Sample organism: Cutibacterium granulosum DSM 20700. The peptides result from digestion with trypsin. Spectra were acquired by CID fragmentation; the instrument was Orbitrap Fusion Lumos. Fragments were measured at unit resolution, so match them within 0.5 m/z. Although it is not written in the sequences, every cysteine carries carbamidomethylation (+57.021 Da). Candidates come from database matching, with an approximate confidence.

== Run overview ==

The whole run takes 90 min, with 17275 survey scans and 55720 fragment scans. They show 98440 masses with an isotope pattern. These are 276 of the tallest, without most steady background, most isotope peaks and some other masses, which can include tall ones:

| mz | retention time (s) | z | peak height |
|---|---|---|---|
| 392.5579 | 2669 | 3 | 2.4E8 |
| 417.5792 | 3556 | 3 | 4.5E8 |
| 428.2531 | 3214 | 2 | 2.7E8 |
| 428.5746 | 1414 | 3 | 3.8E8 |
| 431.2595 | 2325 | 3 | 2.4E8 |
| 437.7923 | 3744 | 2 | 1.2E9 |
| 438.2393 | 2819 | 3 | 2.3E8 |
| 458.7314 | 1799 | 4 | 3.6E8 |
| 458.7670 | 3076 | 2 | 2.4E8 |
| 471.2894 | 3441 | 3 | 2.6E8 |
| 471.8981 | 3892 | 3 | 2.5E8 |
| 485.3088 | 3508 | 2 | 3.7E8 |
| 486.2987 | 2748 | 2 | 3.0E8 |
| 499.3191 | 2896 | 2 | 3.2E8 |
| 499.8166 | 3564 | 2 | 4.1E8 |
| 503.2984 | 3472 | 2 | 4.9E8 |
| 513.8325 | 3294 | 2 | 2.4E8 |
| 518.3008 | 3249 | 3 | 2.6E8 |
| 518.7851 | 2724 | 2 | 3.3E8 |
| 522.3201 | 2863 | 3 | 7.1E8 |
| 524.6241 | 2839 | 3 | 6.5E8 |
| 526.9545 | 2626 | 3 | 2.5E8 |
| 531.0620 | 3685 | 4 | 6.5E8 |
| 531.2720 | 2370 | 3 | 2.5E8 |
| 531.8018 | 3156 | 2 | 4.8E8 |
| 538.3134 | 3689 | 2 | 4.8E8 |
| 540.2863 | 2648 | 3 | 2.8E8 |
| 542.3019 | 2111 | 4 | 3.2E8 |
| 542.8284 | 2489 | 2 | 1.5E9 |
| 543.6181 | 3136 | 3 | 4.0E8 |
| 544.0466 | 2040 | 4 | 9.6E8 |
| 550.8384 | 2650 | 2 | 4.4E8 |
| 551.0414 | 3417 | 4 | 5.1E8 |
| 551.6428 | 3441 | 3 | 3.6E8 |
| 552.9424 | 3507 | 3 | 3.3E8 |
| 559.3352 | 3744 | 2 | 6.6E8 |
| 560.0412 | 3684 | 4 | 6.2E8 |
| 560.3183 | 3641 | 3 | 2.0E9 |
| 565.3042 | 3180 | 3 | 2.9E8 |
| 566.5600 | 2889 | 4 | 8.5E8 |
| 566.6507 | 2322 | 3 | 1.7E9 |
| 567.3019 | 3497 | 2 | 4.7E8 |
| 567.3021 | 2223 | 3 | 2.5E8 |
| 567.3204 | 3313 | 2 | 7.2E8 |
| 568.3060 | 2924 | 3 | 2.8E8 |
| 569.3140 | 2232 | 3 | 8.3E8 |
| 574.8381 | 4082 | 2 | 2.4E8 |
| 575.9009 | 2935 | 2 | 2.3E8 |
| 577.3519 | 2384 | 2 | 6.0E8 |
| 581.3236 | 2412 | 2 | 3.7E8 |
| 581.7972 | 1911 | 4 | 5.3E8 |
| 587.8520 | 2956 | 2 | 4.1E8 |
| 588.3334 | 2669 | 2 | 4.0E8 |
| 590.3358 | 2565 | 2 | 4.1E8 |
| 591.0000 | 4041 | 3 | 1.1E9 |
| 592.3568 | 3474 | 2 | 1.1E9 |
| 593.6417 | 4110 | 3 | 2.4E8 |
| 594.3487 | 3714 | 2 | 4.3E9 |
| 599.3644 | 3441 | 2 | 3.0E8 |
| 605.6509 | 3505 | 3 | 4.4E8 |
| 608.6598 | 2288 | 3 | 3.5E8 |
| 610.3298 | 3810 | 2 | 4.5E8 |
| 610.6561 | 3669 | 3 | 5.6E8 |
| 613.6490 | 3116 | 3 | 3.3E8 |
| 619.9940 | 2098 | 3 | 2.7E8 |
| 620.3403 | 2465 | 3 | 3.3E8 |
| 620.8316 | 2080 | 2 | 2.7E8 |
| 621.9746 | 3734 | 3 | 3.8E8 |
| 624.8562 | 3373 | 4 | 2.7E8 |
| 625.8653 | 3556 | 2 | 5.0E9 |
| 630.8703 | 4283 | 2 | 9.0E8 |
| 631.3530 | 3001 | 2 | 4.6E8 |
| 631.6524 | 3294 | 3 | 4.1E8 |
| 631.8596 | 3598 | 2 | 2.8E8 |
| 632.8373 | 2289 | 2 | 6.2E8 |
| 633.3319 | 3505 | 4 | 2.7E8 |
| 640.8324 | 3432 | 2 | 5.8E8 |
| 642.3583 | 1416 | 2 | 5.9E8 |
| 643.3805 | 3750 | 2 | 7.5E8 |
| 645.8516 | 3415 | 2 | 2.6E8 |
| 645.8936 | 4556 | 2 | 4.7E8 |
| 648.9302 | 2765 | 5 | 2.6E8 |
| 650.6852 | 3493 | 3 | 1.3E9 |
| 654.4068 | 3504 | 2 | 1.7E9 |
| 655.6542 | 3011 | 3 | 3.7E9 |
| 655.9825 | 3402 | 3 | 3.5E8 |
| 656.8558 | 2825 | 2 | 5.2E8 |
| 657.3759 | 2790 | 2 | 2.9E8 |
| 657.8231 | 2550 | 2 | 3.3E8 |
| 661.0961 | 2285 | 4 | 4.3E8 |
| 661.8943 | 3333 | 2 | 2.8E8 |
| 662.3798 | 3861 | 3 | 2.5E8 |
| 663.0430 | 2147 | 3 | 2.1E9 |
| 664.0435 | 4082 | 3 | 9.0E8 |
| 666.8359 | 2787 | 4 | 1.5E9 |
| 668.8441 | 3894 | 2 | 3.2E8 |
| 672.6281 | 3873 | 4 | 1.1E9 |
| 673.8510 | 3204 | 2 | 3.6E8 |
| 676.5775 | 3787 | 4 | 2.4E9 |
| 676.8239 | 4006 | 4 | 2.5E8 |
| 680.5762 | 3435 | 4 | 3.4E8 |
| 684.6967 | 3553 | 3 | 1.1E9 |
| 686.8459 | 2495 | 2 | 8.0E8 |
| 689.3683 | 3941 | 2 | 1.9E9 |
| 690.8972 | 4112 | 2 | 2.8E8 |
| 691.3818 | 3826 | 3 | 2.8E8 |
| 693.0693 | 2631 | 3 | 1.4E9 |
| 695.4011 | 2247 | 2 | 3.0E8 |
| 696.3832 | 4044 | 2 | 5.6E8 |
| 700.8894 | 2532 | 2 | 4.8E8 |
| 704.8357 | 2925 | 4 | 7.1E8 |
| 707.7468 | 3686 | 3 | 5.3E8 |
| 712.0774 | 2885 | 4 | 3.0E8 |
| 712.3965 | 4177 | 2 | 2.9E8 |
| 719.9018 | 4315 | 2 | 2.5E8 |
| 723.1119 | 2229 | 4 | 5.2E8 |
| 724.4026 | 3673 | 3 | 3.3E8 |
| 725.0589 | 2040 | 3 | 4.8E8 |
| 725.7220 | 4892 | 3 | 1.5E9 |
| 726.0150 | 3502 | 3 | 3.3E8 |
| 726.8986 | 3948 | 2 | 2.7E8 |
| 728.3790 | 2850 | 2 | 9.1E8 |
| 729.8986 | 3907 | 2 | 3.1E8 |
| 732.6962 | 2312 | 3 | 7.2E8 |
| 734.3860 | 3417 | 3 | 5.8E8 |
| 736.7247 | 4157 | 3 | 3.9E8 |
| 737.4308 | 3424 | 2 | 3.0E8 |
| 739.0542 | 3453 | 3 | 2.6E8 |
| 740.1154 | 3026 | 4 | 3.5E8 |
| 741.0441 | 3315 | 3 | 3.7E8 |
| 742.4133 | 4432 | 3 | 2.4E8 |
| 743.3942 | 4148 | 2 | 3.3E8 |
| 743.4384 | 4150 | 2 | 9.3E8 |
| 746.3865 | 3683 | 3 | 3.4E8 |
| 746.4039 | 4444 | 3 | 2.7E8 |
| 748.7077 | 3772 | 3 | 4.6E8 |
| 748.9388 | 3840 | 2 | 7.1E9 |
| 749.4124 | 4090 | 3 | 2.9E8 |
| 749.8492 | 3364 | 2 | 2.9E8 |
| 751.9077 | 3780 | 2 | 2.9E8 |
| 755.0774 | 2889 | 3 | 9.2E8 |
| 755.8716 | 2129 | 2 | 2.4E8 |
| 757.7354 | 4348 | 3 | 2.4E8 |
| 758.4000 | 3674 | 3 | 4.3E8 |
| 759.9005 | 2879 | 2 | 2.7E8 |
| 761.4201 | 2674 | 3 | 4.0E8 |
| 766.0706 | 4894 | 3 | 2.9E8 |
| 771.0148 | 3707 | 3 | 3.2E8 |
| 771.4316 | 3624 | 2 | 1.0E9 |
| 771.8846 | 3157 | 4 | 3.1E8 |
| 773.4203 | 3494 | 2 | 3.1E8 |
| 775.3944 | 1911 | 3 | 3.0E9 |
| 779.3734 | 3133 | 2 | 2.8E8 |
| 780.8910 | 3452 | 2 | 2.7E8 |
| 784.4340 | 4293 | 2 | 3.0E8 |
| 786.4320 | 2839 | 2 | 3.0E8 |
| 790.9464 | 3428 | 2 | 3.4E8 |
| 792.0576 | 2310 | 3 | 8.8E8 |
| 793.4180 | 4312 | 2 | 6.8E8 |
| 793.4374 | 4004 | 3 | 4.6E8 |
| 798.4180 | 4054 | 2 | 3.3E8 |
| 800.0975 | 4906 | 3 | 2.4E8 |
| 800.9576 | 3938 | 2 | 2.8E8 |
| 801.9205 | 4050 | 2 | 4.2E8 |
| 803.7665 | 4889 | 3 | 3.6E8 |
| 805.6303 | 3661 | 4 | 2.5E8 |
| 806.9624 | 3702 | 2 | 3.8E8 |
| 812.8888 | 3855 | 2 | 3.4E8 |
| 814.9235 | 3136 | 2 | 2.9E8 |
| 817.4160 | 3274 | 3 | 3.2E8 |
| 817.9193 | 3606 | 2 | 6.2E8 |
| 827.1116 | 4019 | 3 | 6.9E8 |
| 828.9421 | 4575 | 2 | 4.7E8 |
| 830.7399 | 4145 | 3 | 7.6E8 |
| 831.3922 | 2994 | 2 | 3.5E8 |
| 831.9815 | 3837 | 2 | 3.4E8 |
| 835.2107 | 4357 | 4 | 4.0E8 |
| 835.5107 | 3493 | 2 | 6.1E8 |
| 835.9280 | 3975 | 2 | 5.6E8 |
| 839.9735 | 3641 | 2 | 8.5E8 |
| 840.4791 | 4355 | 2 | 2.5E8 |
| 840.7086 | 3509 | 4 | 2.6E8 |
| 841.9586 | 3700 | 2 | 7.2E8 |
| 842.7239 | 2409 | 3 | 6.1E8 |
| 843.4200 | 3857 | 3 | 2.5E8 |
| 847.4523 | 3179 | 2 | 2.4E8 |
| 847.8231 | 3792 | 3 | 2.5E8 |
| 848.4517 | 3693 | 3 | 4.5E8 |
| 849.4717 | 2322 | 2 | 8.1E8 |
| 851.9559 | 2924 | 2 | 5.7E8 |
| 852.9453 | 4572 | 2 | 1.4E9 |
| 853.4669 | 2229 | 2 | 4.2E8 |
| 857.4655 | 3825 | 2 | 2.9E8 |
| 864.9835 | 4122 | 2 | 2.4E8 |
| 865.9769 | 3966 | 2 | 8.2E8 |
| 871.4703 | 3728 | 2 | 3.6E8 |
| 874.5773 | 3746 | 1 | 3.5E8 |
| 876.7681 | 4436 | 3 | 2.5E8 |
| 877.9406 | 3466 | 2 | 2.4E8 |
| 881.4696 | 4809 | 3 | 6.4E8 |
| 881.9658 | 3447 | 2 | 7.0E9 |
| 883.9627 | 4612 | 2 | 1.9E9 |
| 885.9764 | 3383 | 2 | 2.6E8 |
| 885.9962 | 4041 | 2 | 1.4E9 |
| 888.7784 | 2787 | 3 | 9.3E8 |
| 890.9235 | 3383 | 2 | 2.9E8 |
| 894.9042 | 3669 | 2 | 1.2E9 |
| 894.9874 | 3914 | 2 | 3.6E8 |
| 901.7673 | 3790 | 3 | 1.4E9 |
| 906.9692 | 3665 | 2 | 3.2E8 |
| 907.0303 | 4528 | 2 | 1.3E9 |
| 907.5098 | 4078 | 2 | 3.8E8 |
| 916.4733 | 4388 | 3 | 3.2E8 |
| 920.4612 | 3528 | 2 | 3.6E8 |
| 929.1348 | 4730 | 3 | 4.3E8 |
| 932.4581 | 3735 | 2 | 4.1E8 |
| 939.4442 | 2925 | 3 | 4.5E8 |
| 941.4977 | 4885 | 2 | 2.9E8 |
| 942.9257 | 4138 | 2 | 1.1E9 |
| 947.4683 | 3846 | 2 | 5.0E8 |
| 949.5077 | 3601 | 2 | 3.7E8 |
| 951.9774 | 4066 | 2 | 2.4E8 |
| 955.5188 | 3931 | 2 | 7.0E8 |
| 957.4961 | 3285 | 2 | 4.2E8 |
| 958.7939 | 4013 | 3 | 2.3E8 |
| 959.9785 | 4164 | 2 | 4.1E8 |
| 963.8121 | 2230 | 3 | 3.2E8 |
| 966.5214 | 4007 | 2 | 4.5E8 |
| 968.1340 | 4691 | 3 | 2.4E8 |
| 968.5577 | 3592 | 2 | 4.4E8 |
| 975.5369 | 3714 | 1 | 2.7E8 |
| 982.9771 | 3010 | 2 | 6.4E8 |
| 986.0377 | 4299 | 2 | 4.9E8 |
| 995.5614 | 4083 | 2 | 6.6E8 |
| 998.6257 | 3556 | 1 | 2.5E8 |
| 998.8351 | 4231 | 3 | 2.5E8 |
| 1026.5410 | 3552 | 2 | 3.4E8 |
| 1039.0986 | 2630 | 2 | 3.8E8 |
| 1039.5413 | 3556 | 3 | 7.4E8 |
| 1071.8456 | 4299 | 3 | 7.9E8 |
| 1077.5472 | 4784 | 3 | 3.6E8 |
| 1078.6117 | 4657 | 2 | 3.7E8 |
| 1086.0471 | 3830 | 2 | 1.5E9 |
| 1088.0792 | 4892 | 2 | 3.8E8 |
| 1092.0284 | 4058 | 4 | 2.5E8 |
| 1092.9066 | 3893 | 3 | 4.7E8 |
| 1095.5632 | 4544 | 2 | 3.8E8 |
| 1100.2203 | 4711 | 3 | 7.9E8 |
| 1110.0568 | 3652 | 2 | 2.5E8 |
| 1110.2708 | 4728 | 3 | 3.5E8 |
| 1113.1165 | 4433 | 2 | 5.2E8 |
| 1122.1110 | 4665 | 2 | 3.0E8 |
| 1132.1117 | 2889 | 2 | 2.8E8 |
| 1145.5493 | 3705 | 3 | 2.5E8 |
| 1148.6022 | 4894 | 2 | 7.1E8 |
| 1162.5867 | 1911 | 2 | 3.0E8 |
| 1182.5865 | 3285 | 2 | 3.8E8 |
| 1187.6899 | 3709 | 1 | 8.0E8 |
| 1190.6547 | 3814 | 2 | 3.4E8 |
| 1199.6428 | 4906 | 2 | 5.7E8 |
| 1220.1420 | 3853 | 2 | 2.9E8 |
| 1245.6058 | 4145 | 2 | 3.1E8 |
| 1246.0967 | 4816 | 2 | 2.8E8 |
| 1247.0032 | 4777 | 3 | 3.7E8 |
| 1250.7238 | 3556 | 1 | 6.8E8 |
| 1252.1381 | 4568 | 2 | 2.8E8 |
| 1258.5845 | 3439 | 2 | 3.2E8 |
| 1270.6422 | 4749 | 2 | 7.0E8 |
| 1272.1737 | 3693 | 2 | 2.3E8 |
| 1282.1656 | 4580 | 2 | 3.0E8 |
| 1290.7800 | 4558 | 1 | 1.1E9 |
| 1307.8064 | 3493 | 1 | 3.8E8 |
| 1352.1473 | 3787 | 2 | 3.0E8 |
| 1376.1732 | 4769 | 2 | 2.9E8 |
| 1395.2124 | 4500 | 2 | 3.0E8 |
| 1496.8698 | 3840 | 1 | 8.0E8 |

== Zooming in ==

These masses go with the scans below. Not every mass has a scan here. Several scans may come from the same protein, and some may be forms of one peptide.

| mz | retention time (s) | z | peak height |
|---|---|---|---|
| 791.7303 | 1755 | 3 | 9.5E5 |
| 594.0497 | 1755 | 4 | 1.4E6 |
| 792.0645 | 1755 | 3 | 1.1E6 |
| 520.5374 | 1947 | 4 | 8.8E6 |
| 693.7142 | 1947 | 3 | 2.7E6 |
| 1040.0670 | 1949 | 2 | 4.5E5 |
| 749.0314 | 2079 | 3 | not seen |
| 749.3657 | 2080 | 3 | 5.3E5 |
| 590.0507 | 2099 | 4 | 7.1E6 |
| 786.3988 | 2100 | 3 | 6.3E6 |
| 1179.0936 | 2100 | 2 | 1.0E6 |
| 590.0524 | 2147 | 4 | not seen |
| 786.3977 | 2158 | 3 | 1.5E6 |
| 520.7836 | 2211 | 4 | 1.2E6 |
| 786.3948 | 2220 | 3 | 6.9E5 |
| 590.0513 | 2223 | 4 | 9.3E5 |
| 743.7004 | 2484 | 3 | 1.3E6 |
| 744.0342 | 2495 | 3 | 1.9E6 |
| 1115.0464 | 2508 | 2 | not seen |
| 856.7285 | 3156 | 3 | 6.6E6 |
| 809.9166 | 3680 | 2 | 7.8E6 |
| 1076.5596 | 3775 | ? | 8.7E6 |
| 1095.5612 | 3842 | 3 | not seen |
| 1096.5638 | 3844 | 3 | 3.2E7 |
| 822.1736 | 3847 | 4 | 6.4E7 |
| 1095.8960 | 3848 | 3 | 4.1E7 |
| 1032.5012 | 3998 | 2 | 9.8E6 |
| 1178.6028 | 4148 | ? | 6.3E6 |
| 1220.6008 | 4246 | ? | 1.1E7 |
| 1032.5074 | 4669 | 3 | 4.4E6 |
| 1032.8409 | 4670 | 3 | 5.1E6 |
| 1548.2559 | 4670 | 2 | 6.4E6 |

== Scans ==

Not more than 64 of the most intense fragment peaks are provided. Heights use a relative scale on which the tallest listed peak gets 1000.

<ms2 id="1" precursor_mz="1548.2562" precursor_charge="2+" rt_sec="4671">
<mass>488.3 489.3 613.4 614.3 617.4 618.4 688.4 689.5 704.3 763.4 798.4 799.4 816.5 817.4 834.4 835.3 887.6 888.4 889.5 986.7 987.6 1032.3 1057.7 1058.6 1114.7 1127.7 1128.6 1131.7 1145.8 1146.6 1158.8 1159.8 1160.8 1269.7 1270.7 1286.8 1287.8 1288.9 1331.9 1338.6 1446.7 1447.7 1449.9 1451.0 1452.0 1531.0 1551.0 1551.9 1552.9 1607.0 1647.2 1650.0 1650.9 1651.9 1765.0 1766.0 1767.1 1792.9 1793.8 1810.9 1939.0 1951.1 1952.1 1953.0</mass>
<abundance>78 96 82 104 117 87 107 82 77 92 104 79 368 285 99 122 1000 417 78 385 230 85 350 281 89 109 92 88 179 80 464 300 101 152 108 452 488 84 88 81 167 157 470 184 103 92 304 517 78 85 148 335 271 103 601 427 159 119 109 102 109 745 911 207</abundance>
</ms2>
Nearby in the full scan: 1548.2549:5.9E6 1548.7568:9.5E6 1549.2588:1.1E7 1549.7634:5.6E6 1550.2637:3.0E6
Fragment assignments:
- 488.3: y4
- 617.4: y5
- 688.4: y6
- 816.5: y7
- 887.6: y8
- 986.7: y9
- 1057.7: y10
- 1158.8: y11
- 1286.8: y12
- 1449.9: y13
- 1551.0: y14
- 1650.0: y15
- 1765.0: y16
- 1951.1: y17
- 1131.7: y20²⁺
- 1338.6: y24²⁺
- 763.4: b7
- 834.4: b8
- 1145.8: b11
- 1331.9: b12
- 1446.7: b13
- 1269.7: y12-NH3
- 1127.7: b11-H2O
- 1792.9: b16-NH3
- 888.4: y8 isotope
- 987.6: y9 isotope
- 1058.6: y10 isotope
- 1146.6: b11 isotope
- 1159.8: y11 isotope
- 1270.7: y12-NH3 isotope
- 1447.7: b13 isotope
- 1451.0: y13 isotope
- 1650.9: y15 isotope
- 1766.0: y16 isotope
- 1793.8: b16-NH3 isotope
- 1952.1: y17 isotope
ID: GEAYLNDAPTLWDVTYQTAVAQAELEAR
Posterior probability: 0.99

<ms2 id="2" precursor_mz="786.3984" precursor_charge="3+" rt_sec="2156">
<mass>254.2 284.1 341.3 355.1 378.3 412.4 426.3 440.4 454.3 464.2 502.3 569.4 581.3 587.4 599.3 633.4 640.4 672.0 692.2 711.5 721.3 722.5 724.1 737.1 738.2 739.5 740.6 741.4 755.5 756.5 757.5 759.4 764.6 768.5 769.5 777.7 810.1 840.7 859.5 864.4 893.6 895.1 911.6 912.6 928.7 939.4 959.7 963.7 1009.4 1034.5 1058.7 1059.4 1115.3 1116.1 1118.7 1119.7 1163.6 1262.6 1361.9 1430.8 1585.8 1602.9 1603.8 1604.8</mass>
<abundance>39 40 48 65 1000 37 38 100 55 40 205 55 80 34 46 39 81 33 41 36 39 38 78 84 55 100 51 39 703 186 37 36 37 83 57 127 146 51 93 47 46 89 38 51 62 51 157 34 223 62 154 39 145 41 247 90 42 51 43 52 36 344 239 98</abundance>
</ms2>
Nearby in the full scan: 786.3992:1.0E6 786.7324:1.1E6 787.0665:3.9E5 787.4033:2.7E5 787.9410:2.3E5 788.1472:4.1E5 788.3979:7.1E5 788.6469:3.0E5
Fragment assignments:
- 502.3: y4
- 755.5: y6
- 378.3: y6²⁺
- 587.4: y10²⁺
- 724.1: y13²⁺
- 759.4: y14²⁺
- 810.1: y15²⁺
- 859.5: y16²⁺
- 895.1: y17²⁺
- 959.7: y18²⁺
- 1009.4: y19²⁺
- 1058.7: y20²⁺
- 1115.3: y21²⁺
- 341.3: b3
- 440.4: b4
- 569.4: b5
- 640.4: b6
- 739.5: b7
- 840.7: b8
- 911.6: b9
- 1430.8: b14
- 1602.9: b16
- 928.7: b18²⁺
- 893.6: b9-H2O
- 1585.8: b16-NH3
- 711.5: a7
- 740.6: b7 isotope
- 756.5: y6 isotope
- 1603.8: b16 isotope
ID: KLVVEAVTASGEMDGDPRPTER
Posterior probability: 0.99

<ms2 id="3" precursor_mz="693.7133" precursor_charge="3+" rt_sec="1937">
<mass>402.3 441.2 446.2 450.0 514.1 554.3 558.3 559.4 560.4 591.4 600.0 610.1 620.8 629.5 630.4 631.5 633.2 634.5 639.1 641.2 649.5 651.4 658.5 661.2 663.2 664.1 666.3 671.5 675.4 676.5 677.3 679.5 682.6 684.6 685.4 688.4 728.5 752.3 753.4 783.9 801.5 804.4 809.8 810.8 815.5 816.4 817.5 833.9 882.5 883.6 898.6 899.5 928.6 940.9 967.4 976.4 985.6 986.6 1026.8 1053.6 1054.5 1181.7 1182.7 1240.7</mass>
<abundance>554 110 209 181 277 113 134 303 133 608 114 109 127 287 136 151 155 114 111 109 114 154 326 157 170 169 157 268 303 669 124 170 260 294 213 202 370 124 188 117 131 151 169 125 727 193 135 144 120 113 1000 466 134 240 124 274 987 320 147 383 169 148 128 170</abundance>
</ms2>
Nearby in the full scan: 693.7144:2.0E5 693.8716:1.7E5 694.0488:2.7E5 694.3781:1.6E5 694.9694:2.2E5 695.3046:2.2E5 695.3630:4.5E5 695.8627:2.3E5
Fragment assignments:
- 446.2: y4
- 559.4: y5
- 688.4: y6
- 801.5: y7
- 898.6: y8
- 450.0: y8²⁺
- 1026.8: y9
- 514.1: y9²⁺
- 600.0: y11²⁺
- 728.5: y13²⁺
- 976.4: y17²⁺
- 753.4: b6
- 1053.6: b9
- 591.4: b10²⁺
- 1181.7: b10 or y11-NH3
- 560.4: y5 isotope
- 899.5: y8 isotope
- 1054.5: b9 isotope
ID: KANFYEKGDKPLEIIGTR
Posterior probability: 0.99

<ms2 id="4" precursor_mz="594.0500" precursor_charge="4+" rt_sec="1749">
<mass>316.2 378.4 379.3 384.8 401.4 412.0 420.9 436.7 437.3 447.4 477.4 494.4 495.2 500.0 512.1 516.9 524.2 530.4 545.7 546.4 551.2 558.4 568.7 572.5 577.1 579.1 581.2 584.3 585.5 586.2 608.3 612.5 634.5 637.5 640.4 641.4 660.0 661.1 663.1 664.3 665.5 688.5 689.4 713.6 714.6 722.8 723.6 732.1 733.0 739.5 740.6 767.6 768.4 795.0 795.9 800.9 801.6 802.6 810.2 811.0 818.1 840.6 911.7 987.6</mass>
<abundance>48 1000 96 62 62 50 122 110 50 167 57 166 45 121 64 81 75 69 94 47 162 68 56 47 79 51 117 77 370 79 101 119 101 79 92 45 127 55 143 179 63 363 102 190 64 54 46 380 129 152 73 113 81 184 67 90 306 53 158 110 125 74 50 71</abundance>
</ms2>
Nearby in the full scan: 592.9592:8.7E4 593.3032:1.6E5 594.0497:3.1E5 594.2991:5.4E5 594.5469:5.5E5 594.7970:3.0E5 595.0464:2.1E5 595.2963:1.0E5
Against scan 2, the neutral mass is about 16.00 Da heavier. Shared peaks include scan 2's b6, b7, b8, b9 and y6²⁺. Shifted by that mass, divided by the ion's charge: scan 2's y13²⁺ to 732.1, y14²⁺ to 767.6, y15²⁺ to 818.1.
Fragment assignments:
- 378.4: y6²⁺
- 660.0: y11²⁺
- 688.5: y12²⁺
- 732.1: y13²⁺
- 767.6: y14²⁺
- 818.1: y15²⁺
- 640.4: b6
- 739.5: b7
- 840.6: b8
- 420.9: b8²⁺
- 911.7: b9
- 500.0: b10²⁺
- 810.2: b16²⁺
- 800.9: b16-H2O²⁺
- 641.4: b6 isotope
- 740.6: b7 isotope
ID: KLVVEAVTASGEM(ox)DGDPRPTER
Posterior probability: 0.90

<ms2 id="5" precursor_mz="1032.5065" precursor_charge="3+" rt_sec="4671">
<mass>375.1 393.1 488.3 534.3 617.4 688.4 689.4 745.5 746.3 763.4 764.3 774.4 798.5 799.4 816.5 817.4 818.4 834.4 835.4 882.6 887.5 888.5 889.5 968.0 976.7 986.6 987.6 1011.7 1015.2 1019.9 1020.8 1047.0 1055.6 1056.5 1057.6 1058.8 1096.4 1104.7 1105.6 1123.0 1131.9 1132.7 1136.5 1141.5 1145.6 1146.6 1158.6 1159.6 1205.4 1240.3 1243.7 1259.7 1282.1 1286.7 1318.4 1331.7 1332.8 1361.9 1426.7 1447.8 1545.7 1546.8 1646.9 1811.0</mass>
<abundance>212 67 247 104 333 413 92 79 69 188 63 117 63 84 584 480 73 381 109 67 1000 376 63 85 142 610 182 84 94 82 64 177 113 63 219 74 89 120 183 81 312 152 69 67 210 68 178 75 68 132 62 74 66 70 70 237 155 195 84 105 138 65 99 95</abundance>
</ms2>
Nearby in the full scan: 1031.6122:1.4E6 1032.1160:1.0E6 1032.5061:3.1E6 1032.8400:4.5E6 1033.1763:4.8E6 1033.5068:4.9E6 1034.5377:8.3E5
The same neutral mass as scan 1, at another charge and at about the same time. The peaks in common include that scan's y5, y6, y7, y8, y9, y10, y12 and y20²⁺.
Fragment assignments:
- 375.1: y3
- 488.3: y4
- 617.4: y5
- 688.4: y6
- 816.5: y7
- 887.5: y8
- 986.6: y9
- 1057.6: y10
- 1286.7: y12
- 1131.9: y20²⁺
- 1282.1: y23²⁺
- 534.3: b5
- 763.4: b7
- 834.4: b8
- 1145.6: b11
- 1331.7: b12
- 1545.7: b14
- 1646.9: b15
- 1019.9: b18²⁺
- 1055.6: b19²⁺
- 1240.3: b23²⁺
- 798.5: y7-H2O
- 745.5: b7-H2O
- 689.4: y6 isotope
- 764.3: b7 isotope
- 835.4: b8 isotope
- 888.5: y8 isotope
- 987.6: y9 isotope
- 1146.6: b11 isotope
- 1332.8: b12 isotope
- 1546.8: b14 isotope
ID: GEAYLNDAPTLWDVTYQTAVAQAELEAR
Posterior probability: 0.99

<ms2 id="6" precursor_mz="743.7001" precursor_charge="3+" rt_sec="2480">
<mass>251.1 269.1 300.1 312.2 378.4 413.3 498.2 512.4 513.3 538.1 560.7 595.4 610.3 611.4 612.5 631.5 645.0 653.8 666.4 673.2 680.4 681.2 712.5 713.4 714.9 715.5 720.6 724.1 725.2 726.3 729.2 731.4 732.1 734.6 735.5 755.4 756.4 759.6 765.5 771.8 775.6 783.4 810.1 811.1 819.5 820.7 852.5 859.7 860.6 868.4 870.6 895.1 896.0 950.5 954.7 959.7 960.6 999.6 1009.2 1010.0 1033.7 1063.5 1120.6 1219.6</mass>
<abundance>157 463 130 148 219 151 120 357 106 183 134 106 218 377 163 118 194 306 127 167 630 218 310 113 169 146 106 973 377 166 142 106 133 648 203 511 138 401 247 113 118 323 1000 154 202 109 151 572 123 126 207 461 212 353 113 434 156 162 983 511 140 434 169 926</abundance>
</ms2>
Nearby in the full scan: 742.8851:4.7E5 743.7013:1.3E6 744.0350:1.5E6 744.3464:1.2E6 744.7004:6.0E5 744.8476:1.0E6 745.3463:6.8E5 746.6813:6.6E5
Against scan 2, the neutral mass is about 128.09 Da lighter. The peaks in common include scan 2's y6²⁺, y13²⁺, y14²⁺, y15²⁺, y16²⁺, y17²⁺, y18²⁺ and y19²⁺. Moved by the same mass: scan 2's b4 to 312.2 (b3 here), b6 to 512.4 (b5 here), b7 to 611.4 (b6 here), b8 to 712.5 (b7 here), b9 to 783.4 (b8 here).
Fragment assignments:
- 755.4: y6
- 378.4: y6²⁺
- 724.1: y13²⁺
- 759.6: y14²⁺
- 810.1: y15²⁺
- 859.7: y16²⁺
- 895.1: y17²⁺
- 959.7: y18²⁺
- 1009.2: y19²⁺
- 673.2: y19³⁺
- 312.2: b3
- 512.4: b5
- 611.4: b6
- 712.5: b7
- 783.4: b8
- 714.9: y13-H2O²⁺
- 765.5: b8-H2O
- 413.3: a4
- 680.4: y12²⁺ or b14²⁺
- 852.5: b9-H2O or y7-H2O
- 870.6: b9 or y7
- 513.3: b5 isotope
- 612.5: b6 isotope
- 713.4: b7 isotope
- 756.4: y6 isotope
ID: LVVEAVTASGEMDGDPRPTER
Posterior probability: 0.99

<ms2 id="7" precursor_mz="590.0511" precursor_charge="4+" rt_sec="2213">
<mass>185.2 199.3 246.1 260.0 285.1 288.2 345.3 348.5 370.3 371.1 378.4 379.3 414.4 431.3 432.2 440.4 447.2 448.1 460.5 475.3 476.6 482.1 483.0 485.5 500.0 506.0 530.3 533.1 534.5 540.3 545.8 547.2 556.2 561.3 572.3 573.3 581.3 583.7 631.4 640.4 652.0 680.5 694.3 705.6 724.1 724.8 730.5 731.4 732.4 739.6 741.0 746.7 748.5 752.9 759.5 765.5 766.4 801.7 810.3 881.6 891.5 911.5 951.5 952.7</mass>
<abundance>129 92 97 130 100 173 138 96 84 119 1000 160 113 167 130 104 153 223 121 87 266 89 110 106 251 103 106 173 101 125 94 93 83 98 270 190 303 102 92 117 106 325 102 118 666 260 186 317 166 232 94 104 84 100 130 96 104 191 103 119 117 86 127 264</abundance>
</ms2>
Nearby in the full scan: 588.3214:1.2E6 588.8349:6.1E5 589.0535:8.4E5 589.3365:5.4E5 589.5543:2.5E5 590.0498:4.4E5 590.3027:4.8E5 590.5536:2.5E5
Same neutral mass as scan 2, in a different charge state. The peaks in common include that scan's b4, b7, b9, y6²⁺, y13²⁺ and y14²⁺.
Fragment assignments:
- 378.4: y6²⁺
- 680.5: y12²⁺
- 724.1: y13²⁺
- 759.5: y14²⁺
- 440.4: b4
- 285.1: b5²⁺
- 739.6: b7
- 370.3: b7²⁺
- 911.5: b9
- 500.0: b10²⁺
- 640.4: b6 or y5-H2O
- 652.0: y11²⁺ or b19³⁺
ID: KLVVEAVTASGEMDGDPRPTER
Posterior probability: 0.99

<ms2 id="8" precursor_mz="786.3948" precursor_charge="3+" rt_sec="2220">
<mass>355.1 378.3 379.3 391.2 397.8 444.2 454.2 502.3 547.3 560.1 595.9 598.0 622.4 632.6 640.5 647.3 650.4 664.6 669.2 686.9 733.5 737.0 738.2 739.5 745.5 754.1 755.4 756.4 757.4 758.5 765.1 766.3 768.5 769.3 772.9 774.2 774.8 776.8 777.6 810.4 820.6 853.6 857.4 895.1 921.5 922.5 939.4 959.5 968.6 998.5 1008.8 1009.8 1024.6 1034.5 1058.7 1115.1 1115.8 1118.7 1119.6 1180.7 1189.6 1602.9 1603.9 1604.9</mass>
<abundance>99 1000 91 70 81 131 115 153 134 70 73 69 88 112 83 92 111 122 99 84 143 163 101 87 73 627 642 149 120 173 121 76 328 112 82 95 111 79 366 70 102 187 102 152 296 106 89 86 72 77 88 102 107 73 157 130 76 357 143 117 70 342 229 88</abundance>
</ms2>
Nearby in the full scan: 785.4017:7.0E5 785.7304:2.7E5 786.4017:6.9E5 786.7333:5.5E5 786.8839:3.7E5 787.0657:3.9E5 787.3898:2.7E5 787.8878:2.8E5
The same precursor as scan 2. Recurring here: scan 2's b16, y4, y6, y6²⁺, y17²⁺, y18²⁺, y20²⁺ and y21²⁺.
Fragment assignments:
- 502.3: y4
- 755.4: y6
- 378.3: y6²⁺
- 454.2: y12³⁺
- 895.1: y17²⁺
- 959.5: y18²⁺
- 1058.7: y20²⁺
- 1115.1: y21²⁺
- 640.5: b6
- 739.5: b7
- 998.5: b10
- 1602.9: b16
- 622.4: b6-H2O
- 756.4: y6 isotope
- 1603.9: b16 isotope
ID: KLVVEAVTASGEMDGDPRPTER
Posterior probability: 0.90

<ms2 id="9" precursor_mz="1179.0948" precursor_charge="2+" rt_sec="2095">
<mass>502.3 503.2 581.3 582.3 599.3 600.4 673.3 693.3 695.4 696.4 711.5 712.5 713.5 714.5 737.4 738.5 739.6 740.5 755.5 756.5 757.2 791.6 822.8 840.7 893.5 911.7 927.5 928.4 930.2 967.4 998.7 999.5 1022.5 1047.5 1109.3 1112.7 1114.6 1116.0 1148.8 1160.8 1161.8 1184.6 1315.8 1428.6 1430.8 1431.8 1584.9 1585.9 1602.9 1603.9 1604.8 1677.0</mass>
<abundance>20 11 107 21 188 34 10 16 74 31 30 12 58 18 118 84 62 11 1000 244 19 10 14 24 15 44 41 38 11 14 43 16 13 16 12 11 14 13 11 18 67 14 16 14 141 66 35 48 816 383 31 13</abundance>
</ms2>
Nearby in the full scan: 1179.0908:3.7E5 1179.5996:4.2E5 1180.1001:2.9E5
The same neutral mass as scan 2, in a different charge state. Shared peaks include scan 2's b7, b8, b9, b14, b16, y4 and y6.
Fragment assignments:
- 502.3: y4
- 755.5: y6
- 927.5: y8
- 739.6: b7
- 840.7: b8
- 911.7: b9
- 998.7: b10
- 1315.8: b13
- 1430.8: b14
- 1602.9: b16
- 737.4: y6-H2O
- 1584.9: b16-H2O
- 1585.9: b16-NH3
- 711.5: a7
- 740.5: b7 isotope
- 756.5: y6 isotope
- 999.5: b10 isotope
- 1431.8: b14 isotope
- 1603.9: b16 isotope
ID: KLVVEAVTASGEMDGDPRPTER
Posterior probability: 0.90

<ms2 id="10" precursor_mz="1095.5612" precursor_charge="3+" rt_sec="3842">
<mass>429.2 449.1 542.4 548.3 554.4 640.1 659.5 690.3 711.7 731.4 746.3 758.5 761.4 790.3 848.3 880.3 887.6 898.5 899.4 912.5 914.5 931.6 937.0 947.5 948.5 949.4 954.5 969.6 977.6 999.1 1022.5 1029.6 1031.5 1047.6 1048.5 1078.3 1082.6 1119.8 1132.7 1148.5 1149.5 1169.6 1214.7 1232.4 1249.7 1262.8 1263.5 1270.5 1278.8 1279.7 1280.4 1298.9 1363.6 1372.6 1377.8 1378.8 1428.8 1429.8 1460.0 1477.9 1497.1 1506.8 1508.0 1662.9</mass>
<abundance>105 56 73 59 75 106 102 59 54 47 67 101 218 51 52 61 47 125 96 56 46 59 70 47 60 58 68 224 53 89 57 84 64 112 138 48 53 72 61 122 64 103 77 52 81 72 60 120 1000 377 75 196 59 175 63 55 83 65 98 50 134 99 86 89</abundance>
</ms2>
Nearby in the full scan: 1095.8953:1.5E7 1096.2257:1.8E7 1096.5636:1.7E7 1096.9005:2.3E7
Fragment assignments:
- 761.4: y7
- 898.5: y8
- 969.6: y9
- 1082.6: y10
- 1278.8: y12
- 640.1: y12²⁺
- 1377.8: y13
- 1506.8: y14
- 1662.9: y16
- 1119.8: y21²⁺
- 1169.6: y22²⁺
- 1270.5: y24²⁺
- 1298.9: y25²⁺
- 1372.6: y26²⁺
- 1428.8: y27²⁺
- 429.2: b3
- 542.4: b4
- 746.3: b6
- 948.5: b8
- 1047.6: b9
- 1148.5: b10
- 1249.7: b11
- 954.5: b17²⁺
- 1262.8: b23²⁺
- 931.6: b8-NH3
- 1029.6: b9-H2O
- 1149.5: b10 isotope
- 1279.7: y12 isotope
- 1378.8: y13 isotope
- 1508.0: y14 isotope
ID: YQHLFGTTVTTPLYGVEVPVIAHPAAEMDK
Posterior probability: 0.99

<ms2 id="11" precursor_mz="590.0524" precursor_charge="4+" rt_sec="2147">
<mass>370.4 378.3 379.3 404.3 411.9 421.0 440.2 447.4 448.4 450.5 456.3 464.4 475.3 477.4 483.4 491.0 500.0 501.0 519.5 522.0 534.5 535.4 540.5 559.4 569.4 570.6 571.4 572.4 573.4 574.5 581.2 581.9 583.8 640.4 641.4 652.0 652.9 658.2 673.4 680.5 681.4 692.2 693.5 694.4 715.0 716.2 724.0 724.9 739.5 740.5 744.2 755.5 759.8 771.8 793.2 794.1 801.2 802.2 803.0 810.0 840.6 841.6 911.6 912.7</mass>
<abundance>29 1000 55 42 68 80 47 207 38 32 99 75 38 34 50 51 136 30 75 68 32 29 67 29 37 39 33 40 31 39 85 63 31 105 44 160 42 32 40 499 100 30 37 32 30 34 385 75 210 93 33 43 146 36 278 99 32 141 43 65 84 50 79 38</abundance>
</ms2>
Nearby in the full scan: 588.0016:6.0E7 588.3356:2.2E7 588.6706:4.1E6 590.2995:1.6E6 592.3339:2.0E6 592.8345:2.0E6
Same precursor as scan 7. Shared peaks include that scan's b7, b9, b10²⁺, y6²⁺, y12²⁺, y13²⁺ and y14²⁺.
Fragment assignments:
- 755.5: y6
- 378.3: y6²⁺
- 680.5: y12²⁺
- 724.0: y13²⁺
- 759.8: y14²⁺
- 569.4: b5
- 739.5: b7
- 840.6: b8
- 911.6: b9
- 456.3: b9²⁺
- 500.0: b10²⁺
- 802.2: b16²⁺
- 793.2: b16-H2O²⁺
- 640.4: b6 or y5-H2O
- 652.0: y11²⁺ or b19³⁺
- 740.5: b7 isotope
- 841.6: b8 isotope
- 912.7: b9 isotope
ID: KLVVEAVTASGEMDGDPRPTER
Posterior probability: 0.99

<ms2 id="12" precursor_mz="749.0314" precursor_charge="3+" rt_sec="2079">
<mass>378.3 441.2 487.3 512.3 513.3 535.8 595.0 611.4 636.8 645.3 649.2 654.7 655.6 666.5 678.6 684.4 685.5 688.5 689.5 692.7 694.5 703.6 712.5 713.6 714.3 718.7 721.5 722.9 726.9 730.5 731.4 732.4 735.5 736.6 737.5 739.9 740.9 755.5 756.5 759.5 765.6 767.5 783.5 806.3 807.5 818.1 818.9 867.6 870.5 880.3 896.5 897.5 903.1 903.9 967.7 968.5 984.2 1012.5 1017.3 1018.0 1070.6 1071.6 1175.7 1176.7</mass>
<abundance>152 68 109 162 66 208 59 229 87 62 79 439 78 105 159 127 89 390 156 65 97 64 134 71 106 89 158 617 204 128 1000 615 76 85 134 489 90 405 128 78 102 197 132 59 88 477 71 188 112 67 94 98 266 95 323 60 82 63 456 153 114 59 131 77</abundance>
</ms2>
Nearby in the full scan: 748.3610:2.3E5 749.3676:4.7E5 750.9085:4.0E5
Relative to scan 6, the neutral mass is about 15.99 Da heavier. Recurring here: scan 6's b5, b6, b7, b8, y6 and y6²⁺. Moved by the same mass, divided by the ion's charge: scan 6's y14²⁺ to 767.5, y15²⁺ to 818.1, y16²⁺ to 867.6, y17²⁺ to 903.1, y18²⁺ to 967.7.
Fragment assignments:
- 755.5: y6
- 378.3: y6²⁺
- 767.5: y14²⁺
- 818.1: y15²⁺
- 867.6: y16²⁺
- 903.1: y17²⁺
- 967.7: y18²⁺
- 645.3: y18³⁺
- 1017.3: y19²⁺
- 441.2: b4
- 512.3: b5
- 611.4: b6
- 712.5: b7
- 783.5: b8
- 722.9: y13-H2O²⁺
- 694.5: b7-H2O
- 765.6: b8-H2O
- 684.4: a7
- 688.5: y12²⁺ or b14²⁺
- 870.5: b9 or y7
- 513.3: b5 isotope
- 713.6: b7 isotope
- 756.5: y6 isotope
ID: LVVEAVTASGEM(ox)DGDPRPTER
Posterior probability: 0.99

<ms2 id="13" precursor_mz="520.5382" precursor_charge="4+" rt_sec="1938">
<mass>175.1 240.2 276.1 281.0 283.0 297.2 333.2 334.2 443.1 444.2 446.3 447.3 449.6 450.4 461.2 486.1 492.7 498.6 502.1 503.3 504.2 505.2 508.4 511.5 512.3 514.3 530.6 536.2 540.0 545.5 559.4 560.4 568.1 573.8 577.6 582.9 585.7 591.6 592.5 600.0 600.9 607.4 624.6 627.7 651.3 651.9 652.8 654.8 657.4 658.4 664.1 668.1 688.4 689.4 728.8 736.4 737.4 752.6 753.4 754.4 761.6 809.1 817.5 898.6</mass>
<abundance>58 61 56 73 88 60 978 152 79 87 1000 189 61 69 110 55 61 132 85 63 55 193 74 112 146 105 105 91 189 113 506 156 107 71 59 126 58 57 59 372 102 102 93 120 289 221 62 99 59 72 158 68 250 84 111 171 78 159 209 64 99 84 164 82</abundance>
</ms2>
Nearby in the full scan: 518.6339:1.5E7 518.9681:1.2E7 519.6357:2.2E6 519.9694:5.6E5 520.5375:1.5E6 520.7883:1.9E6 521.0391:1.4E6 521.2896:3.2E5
Same neutral mass as scan 3, in a different charge state and at about the same time. Shared peaks include that scan's b6, y4, y5, y6, y8 and y11²⁺.
Fragment assignments:
- 175.1: y1
- 276.1: y2
- 333.2: y3
- 446.3: y4
- 559.4: y5
- 688.4: y6
- 898.6: y8
- 600.0: y11²⁺
- 664.1: y12²⁺
- 627.7: y16³⁺
- 651.3: y17³⁺
- 461.2: b4
- 753.4: b6
- 817.5: b14²⁺
- 297.2: b3-NH3
- 444.2: b4-NH3
- 736.4: b6-NH3
- 447.3: y4 isotope
- 560.4: y5 isotope
- 689.4: y6 isotope
- 737.4: b6-NH3 isotope
- 754.4: b6 isotope
ID: KANFYEKGDKPLEIIGTR
Posterior probability: 0.99

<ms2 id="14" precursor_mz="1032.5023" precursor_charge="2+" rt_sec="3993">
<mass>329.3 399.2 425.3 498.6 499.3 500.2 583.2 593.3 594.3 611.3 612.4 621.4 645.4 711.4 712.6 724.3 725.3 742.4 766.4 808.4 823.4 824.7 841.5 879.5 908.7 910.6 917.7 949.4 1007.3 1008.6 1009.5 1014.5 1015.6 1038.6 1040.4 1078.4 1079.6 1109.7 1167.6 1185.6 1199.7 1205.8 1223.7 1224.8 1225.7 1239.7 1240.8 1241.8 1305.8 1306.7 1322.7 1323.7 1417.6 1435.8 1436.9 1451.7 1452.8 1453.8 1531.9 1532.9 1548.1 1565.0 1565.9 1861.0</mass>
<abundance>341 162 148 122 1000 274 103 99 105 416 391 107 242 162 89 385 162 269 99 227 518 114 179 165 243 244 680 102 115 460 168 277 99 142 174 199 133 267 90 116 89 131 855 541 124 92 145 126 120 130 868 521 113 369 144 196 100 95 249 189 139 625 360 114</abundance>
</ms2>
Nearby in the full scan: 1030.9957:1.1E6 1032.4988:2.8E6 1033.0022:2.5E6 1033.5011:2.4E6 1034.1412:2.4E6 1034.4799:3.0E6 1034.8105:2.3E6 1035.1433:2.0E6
Fragment assignments:
- 645.4: y6
- 808.4: y7
- 879.5: y8
- 1008.6: y9
- 1109.7: y10
- 1223.7: y11
- 1322.7: y12
- 1435.8: y13
- 917.7: y16²⁺
- 742.4: b6
- 841.5: b7
- 1185.6: b10
- 1861.0: b16
- 1305.8: y12-NH3
- 425.3: b4-H2O
- 611.3: b5-H2O
- 724.3: b6-H2O
- 823.4: b7-H2O
- 1038.6: b9-H2O
- 1167.6: b10-H2O
- 725.3: b6-H2O isotope
- 1009.5: y9 isotope
- 1224.8: y11 isotope
- 1323.7: y12 isotope
- 1436.9: y13 isotope
ID: ETPDWIVNTEAYEQIAGK
Posterior probability: 0.99

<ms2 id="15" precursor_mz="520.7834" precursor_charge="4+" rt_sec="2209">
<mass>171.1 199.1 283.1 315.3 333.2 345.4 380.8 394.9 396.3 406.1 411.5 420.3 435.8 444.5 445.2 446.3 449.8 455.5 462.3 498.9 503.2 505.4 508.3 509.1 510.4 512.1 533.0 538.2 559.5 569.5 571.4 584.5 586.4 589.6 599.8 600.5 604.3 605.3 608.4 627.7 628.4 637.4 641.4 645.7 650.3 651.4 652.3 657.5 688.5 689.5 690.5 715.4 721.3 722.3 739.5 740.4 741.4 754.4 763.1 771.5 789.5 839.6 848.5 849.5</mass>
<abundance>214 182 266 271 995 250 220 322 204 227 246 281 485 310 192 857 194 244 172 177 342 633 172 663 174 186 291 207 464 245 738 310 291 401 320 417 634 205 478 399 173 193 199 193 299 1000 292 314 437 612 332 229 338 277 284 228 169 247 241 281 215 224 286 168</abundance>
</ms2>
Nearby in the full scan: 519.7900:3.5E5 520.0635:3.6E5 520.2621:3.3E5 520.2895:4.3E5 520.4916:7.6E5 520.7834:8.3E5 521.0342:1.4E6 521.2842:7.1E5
Compared with scan 13, the neutral mass is about 0.98 Da heavier. Shared peaks include that scan's y3, y4, y5, y6, y11²⁺ and y17³⁺.
Fragment assignments:
- 333.2: y3
- 446.3: y4
- 559.5: y5
- 688.5: y6
- 449.8: y8²⁺
- 571.4: y10²⁺
- 599.8: y11²⁺
- 589.6: y15³⁺
- 651.4: y17³⁺
- 315.3: b3
- 462.3: b4
- 754.4: b6
- 445.2: b4-NH3
ID: KAN(deam)FYEKGDKPLEIIGTR
Posterior probability: 0.90

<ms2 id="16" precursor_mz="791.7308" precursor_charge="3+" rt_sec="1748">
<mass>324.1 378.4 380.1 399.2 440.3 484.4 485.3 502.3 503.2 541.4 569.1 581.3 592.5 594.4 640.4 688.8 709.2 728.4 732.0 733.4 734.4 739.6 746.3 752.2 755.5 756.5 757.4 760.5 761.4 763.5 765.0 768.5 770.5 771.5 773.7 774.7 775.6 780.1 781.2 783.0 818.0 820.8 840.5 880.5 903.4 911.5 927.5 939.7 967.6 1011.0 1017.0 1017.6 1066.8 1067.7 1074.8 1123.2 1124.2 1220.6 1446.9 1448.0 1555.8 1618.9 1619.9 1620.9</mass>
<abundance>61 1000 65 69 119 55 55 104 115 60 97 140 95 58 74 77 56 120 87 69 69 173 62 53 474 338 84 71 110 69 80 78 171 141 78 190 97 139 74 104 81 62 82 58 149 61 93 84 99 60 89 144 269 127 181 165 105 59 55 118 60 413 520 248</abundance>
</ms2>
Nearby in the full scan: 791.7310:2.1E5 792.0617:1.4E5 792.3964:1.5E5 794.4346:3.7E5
Same neutral mass as scan 4, in a different charge state and at about the same time. Shared peaks include scan 4's b7, b8, b9, y6²⁺, y13²⁺ and y15²⁺.
Fragment assignments:
- 502.3: y4
- 755.5: y6
- 378.4: y6²⁺
- 927.5: y8
- 732.0: y13²⁺
- 818.0: y15²⁺
- 903.4: y17²⁺
- 967.6: y18²⁺
- 1017.0: y19²⁺
- 1066.8: y20²⁺
- 1123.2: y21²⁺
- 440.3: b4
- 739.6: b7
- 840.5: b8
- 911.5: b9
- 1446.9: b14
- 1618.9: b16
- 484.4: y4-H2O
- 485.3: y4-NH3
- 541.4: a5
ID: KLVVEAVTASGEM(ox)DGDPRPTER
Posterior probability: 0.99

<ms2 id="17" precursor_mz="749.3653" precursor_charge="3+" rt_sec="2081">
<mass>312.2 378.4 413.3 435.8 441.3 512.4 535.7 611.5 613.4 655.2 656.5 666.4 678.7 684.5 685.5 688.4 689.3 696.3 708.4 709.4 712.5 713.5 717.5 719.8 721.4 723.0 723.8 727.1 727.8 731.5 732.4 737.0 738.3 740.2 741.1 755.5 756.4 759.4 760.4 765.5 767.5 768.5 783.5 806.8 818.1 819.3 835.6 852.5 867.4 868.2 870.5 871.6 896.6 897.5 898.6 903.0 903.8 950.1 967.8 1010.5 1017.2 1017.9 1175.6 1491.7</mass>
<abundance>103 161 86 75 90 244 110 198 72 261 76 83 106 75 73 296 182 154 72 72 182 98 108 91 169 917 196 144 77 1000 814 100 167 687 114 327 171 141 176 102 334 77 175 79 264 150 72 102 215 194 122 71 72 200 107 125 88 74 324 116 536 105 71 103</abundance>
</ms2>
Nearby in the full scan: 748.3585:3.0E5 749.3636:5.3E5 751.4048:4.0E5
Fragment assignments:
- 755.5: y6
- 378.4: y6²⁺
- 767.5: y14²⁺
- 818.1: y15²⁺
- 867.4: y16²⁺
- 903.0: y17²⁺
- 967.8: y18²⁺
- 1017.2: y19²⁺
- 312.2: b3
- 441.3: b4
- 512.4: b5
- 611.5: b6
- 712.5: b7
- 783.5: b8
- 723.0: y13-H2O²⁺
- 765.5: b8-H2O
- 737.0: b15-H2O²⁺
- 413.3: a4
- 684.5: a7
- 688.4: y12²⁺ or b14²⁺
- 852.5: y7-H2O or b9-H2O
- 870.5: y7 or b9
- 713.5: b7 isotope
- 756.4: y6 isotope
ID: LVVEAVTASGEM(ox)DGDPRPTER at M+1
Posterior probability: 0.99

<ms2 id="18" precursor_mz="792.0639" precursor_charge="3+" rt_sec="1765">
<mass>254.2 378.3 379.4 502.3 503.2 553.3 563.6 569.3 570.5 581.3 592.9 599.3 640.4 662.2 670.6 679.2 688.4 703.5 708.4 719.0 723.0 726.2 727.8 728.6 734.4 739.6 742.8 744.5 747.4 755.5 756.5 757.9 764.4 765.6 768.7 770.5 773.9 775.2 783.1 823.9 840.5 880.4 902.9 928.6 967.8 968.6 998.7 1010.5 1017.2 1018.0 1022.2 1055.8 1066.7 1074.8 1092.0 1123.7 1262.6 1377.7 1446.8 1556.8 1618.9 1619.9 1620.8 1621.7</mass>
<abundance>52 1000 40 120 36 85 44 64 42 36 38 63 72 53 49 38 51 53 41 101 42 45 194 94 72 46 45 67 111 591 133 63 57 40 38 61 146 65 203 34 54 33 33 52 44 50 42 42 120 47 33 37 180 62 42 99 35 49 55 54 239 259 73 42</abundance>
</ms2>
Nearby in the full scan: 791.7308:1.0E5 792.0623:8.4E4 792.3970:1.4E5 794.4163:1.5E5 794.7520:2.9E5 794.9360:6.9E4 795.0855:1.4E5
Fragment assignments:
- 502.3: y4
- 755.5: y6
- 378.3: y6²⁺
- 688.4: y12²⁺
- 902.9: y17²⁺
- 1017.2: y19²⁺
- 1066.7: y20²⁺
- 569.3: b5
- 640.4: b6
- 739.6: b7
- 840.5: b8
- 998.7: b10
- 1055.8: b11
- 592.9: b12²⁺
- 1446.8: b14
- 1618.9: b16
- 727.8: b21-H2O³⁺
- 503.2: y4 isotope
- 756.5: y6 isotope
- 1619.9: b16 isotope
ID: KLVVEAVTASGEM(ox)DGDPRPTER at M+1
Posterior probability: 0.99

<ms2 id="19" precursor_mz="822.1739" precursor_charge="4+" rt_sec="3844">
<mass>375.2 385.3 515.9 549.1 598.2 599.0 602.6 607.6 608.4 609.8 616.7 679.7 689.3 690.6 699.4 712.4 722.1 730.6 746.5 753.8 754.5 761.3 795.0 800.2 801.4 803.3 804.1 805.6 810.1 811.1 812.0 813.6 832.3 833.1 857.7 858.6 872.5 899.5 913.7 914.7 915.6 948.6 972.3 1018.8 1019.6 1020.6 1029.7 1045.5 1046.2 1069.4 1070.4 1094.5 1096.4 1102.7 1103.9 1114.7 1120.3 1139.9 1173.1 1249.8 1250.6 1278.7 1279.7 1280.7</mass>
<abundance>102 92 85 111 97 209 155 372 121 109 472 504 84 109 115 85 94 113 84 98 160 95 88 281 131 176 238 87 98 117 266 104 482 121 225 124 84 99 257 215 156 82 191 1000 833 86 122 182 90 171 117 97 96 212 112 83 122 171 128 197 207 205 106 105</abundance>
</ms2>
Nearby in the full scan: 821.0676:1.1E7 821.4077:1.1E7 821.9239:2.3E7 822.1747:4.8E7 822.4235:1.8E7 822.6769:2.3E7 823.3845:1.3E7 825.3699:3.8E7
Fragment assignments:
- 761.3: y7
- 1278.7: y12
- 803.3: y15²⁺
- 832.3: y16²⁺
- 913.7: y17²⁺
- 1018.8: y19²⁺
- 679.7: y19³⁺
- 1069.4: y20²⁺
- 689.3: b5
- 746.5: b6
- 948.6: b8
- 730.6: b13²⁺
- 812.0: b14²⁺
- 375.2: y3-H2O
- 1019.6: a9
- 1279.7: y12 isotope
ID: YQHLFGTTVTTPLYGVEVPVIAHPAAEMDK at M+1
Posterior probability: 0.90

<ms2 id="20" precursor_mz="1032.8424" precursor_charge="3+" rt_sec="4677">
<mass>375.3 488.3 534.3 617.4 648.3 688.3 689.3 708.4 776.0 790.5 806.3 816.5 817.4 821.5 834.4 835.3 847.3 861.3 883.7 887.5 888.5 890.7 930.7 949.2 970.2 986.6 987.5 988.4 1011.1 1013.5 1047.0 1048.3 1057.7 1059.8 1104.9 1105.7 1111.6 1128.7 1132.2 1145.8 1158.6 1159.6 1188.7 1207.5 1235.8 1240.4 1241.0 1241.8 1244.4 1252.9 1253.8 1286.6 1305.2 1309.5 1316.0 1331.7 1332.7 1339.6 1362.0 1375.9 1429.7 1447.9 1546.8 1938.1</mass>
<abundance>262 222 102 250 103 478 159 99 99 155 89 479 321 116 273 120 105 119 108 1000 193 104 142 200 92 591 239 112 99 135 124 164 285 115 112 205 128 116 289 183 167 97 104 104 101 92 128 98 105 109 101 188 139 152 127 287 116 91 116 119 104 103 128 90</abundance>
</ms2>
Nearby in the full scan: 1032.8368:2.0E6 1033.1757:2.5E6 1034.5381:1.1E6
Fragment assignments:
- 375.3: y3
- 488.3: y4
- 617.4: y5
- 688.3: y6
- 816.5: y7
- 887.5: y8
- 986.6: y9
- 1057.7: y10
- 1158.6: y11
- 1286.6: y12
- 776.0: y14²⁺
- 534.3: b5
- 648.3: b6
- 834.4: b8
- 1331.7: b12
- 1938.1: b17
- 1240.4: b23²⁺
- 1429.7: b13-NH3
- 1011.1: b18-H2O²⁺
- 689.3: y6 isotope
- 817.4: y7 isotope
- 835.3: b8 isotope
- 888.5: y8 isotope
- 987.5: y9 isotope
- 1159.6: y11 isotope
- 1332.7: b12 isotope
ID: GEAYLNDAPTLWDVTYQTAVAQAELEAR at M+1
Posterior probability: 0.80
Next best: GEAYLN(deam)DAPTLWDVTYQTAVAQAELEAR - 0.20
A deamidated peptide is hard to tell from a heavier isotope of the unmodified one.

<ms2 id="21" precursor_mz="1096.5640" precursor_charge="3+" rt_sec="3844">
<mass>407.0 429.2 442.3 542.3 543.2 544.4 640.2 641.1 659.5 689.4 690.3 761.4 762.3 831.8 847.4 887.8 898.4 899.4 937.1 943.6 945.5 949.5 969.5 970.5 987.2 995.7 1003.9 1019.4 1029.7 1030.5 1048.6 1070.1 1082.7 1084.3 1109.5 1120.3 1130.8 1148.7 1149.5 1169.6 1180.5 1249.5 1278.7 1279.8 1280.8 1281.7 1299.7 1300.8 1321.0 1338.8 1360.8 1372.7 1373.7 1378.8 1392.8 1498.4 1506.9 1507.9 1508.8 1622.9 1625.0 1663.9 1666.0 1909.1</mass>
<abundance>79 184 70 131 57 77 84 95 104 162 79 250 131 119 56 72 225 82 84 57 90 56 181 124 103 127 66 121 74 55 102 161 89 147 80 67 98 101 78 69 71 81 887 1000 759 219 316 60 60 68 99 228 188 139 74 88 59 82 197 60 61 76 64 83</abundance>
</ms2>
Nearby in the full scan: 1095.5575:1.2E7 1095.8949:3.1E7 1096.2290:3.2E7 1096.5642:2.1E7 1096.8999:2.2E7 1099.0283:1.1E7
Fragment assignments:
- 761.4: y7
- 898.4: y8
- 969.5: y9
- 1082.7: y10
- 1278.7: y12
- 640.2: y12²⁺
- 1506.9: y14
- 1169.6: y22²⁺
- 429.2: b3
- 542.3: b4
- 689.4: b5
- 847.4: b7
- 1148.7: b10
- 1249.5: b11
- 1622.9: b14
- 1003.9: b18²⁺
- 1360.8: y13-NH3
- 1029.7: b9-H2O
- 945.5: b17-H2O²⁺
- 831.8: y16²⁺ or b15-H2O²⁺
- 543.2: b4 isotope
- 690.3: b5 isotope
- 762.3: y7 isotope
- 899.4: y8 isotope
- 970.5: y9 isotope
ID: YQHLFGTTVTTPLYGVEVPVIAHPAAEMDK at M+3
Posterior probability: 0.90

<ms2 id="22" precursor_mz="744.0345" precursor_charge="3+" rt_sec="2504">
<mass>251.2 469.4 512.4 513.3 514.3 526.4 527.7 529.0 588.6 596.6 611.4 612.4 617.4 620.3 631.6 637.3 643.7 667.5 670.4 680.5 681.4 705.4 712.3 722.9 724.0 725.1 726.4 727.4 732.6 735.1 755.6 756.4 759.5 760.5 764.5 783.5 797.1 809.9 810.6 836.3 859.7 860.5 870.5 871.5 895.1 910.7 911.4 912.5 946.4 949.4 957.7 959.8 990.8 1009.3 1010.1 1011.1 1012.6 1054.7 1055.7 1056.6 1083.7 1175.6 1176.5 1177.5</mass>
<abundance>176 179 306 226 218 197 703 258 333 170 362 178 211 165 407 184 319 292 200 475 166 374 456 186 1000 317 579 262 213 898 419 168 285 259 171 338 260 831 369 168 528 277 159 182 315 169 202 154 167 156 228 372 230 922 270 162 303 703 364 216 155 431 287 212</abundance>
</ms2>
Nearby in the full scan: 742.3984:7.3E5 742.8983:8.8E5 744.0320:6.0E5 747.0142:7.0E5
Fragment assignments:
- 755.6: y6
- 724.0: y13²⁺
- 759.5: y14²⁺
- 809.9: y15²⁺
- 859.7: y16²⁺
- 895.1: y17²⁺
- 959.8: y18²⁺
- 1009.3: y19²⁺
- 512.4: b5
- 611.4: b6
- 712.3: b7
- 783.5: b8
- 529.0: b11²⁺
- 680.5: y12²⁺ or b14²⁺
- 870.5: y7 or b9
- 612.4: b6 isotope
ID: LVVEAVTASGEMDGDPRPTER at M+1
Posterior probability: 0.99

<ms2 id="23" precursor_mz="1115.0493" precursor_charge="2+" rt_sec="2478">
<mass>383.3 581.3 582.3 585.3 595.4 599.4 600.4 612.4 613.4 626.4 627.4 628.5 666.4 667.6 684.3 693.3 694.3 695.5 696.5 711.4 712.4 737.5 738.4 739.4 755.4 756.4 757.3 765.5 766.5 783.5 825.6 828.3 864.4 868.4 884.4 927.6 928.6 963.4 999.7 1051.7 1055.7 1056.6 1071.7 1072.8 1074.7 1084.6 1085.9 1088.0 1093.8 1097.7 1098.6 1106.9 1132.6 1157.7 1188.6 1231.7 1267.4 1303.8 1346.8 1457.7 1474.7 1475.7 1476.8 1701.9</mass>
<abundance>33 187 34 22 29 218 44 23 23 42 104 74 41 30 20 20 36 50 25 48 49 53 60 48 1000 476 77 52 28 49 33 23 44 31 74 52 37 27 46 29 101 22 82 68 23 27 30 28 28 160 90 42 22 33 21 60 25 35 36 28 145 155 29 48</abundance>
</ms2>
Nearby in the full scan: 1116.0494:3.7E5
Same neutral mass as scan 6, at another charge and at about the same time. The peaks in common include that scan's b7, b8 and y6.
Fragment assignments:
- 755.4: y6
- 712.4: b7
- 783.5: b8
- 1056.6: b11
- 1474.7: b15
- 737.5: y6-H2O
- 738.4: y6-NH3
- 765.5: b8-H2O
- 756.4: y6 isotope
- 1475.7: b15 isotope
ID: LVVEAVTASGEMDGDPRPTER
Posterior probability: 0.90

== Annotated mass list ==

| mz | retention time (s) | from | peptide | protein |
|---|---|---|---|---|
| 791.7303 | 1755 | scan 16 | KLVVEAVTASGEM(ox)DGDPRPTER | valS |
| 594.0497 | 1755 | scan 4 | KLVVEAVTASGEM(ox)DGDPRPTER | valS |
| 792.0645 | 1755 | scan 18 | KLVVEAVTASGEM(ox)DGDPRPTER at M+1 | valS |
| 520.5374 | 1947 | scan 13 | KANFYEKGDKPLEIIGTR | valS |
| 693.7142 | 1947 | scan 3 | KANFYEKGDKPLEIIGTR | valS |
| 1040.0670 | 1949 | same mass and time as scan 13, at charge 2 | KANFYEKGDKPLEIIGTR | valS |
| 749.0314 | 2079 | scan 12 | LVVEAVTASGEM(ox)DGDPRPTER | valS |
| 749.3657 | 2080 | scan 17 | LVVEAVTASGEM(ox)DGDPRPTER at M+1 | valS |
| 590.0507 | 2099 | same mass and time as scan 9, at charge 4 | KLVVEAVTASGEMDGDPRPTER | valS |
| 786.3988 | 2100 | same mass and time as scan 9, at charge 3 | KLVVEAVTASGEMDGDPRPTER | valS |
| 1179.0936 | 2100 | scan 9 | KLVVEAVTASGEMDGDPRPTER | valS |
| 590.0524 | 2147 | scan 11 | KLVVEAVTASGEMDGDPRPTER | valS |
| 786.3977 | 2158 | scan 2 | KLVVEAVTASGEMDGDPRPTER | valS |
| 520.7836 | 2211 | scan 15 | KAN(deam)FYEKGDKPLEIIGTR | valS |
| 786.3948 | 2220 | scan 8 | KLVVEAVTASGEMDGDPRPTER | valS |
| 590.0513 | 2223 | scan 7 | KLVVEAVTASGEMDGDPRPTER | valS |
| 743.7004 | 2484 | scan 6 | LVVEAVTASGEMDGDPRPTER | valS |
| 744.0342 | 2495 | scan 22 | LVVEAVTASGEMDGDPRPTER at M+1 | valS |
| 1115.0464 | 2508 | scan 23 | LVVEAVTASGEMDGDPRPTER | valS |
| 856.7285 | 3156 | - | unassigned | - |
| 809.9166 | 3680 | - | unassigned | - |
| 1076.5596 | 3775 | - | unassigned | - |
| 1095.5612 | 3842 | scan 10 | YQHLFGTTVTTPLYGVEVPVIAHPAAEMDK | valS |
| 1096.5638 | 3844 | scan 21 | YQHLFGTTVTTPLYGVEVPVIAHPAAEMDK at M+3 | valS |
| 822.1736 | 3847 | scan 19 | YQHLFGTTVTTPLYGVEVPVIAHPAAEMDK at M+1 | valS |
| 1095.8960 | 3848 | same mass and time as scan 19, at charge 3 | YQHLFGTTVTTPLYGVEVPVIAHPAAEMDK at M+1 | valS |
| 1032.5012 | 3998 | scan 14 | ETPDWIVNTEAYEQIAGK | valS |
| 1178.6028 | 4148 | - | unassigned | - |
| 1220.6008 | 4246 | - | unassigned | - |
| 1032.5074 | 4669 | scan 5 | GEAYLNDAPTLWDVTYQTAVAQAELEAR | valS |
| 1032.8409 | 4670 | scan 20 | GEAYLNDAPTLWDVTYQTAVAQAELEAR at M+1 (uncertain) | valS |
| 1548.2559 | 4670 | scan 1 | GEAYLNDAPTLWDVTYQTAVAQAELEAR | valS |

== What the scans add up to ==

- Scans 1, 2, 3, 4, 5, 6, 7, 8, 9, 10, 11, 12, 13, 14, 15, 16, 17, 18, 19, 20, 21, 22 and 23: 6 peptides of Valine--tRNA ligase (valS, A0A9X5LTV8). These scans cover residues 200-227, 271-300, 339-356 and 363-402 of its 864 residues.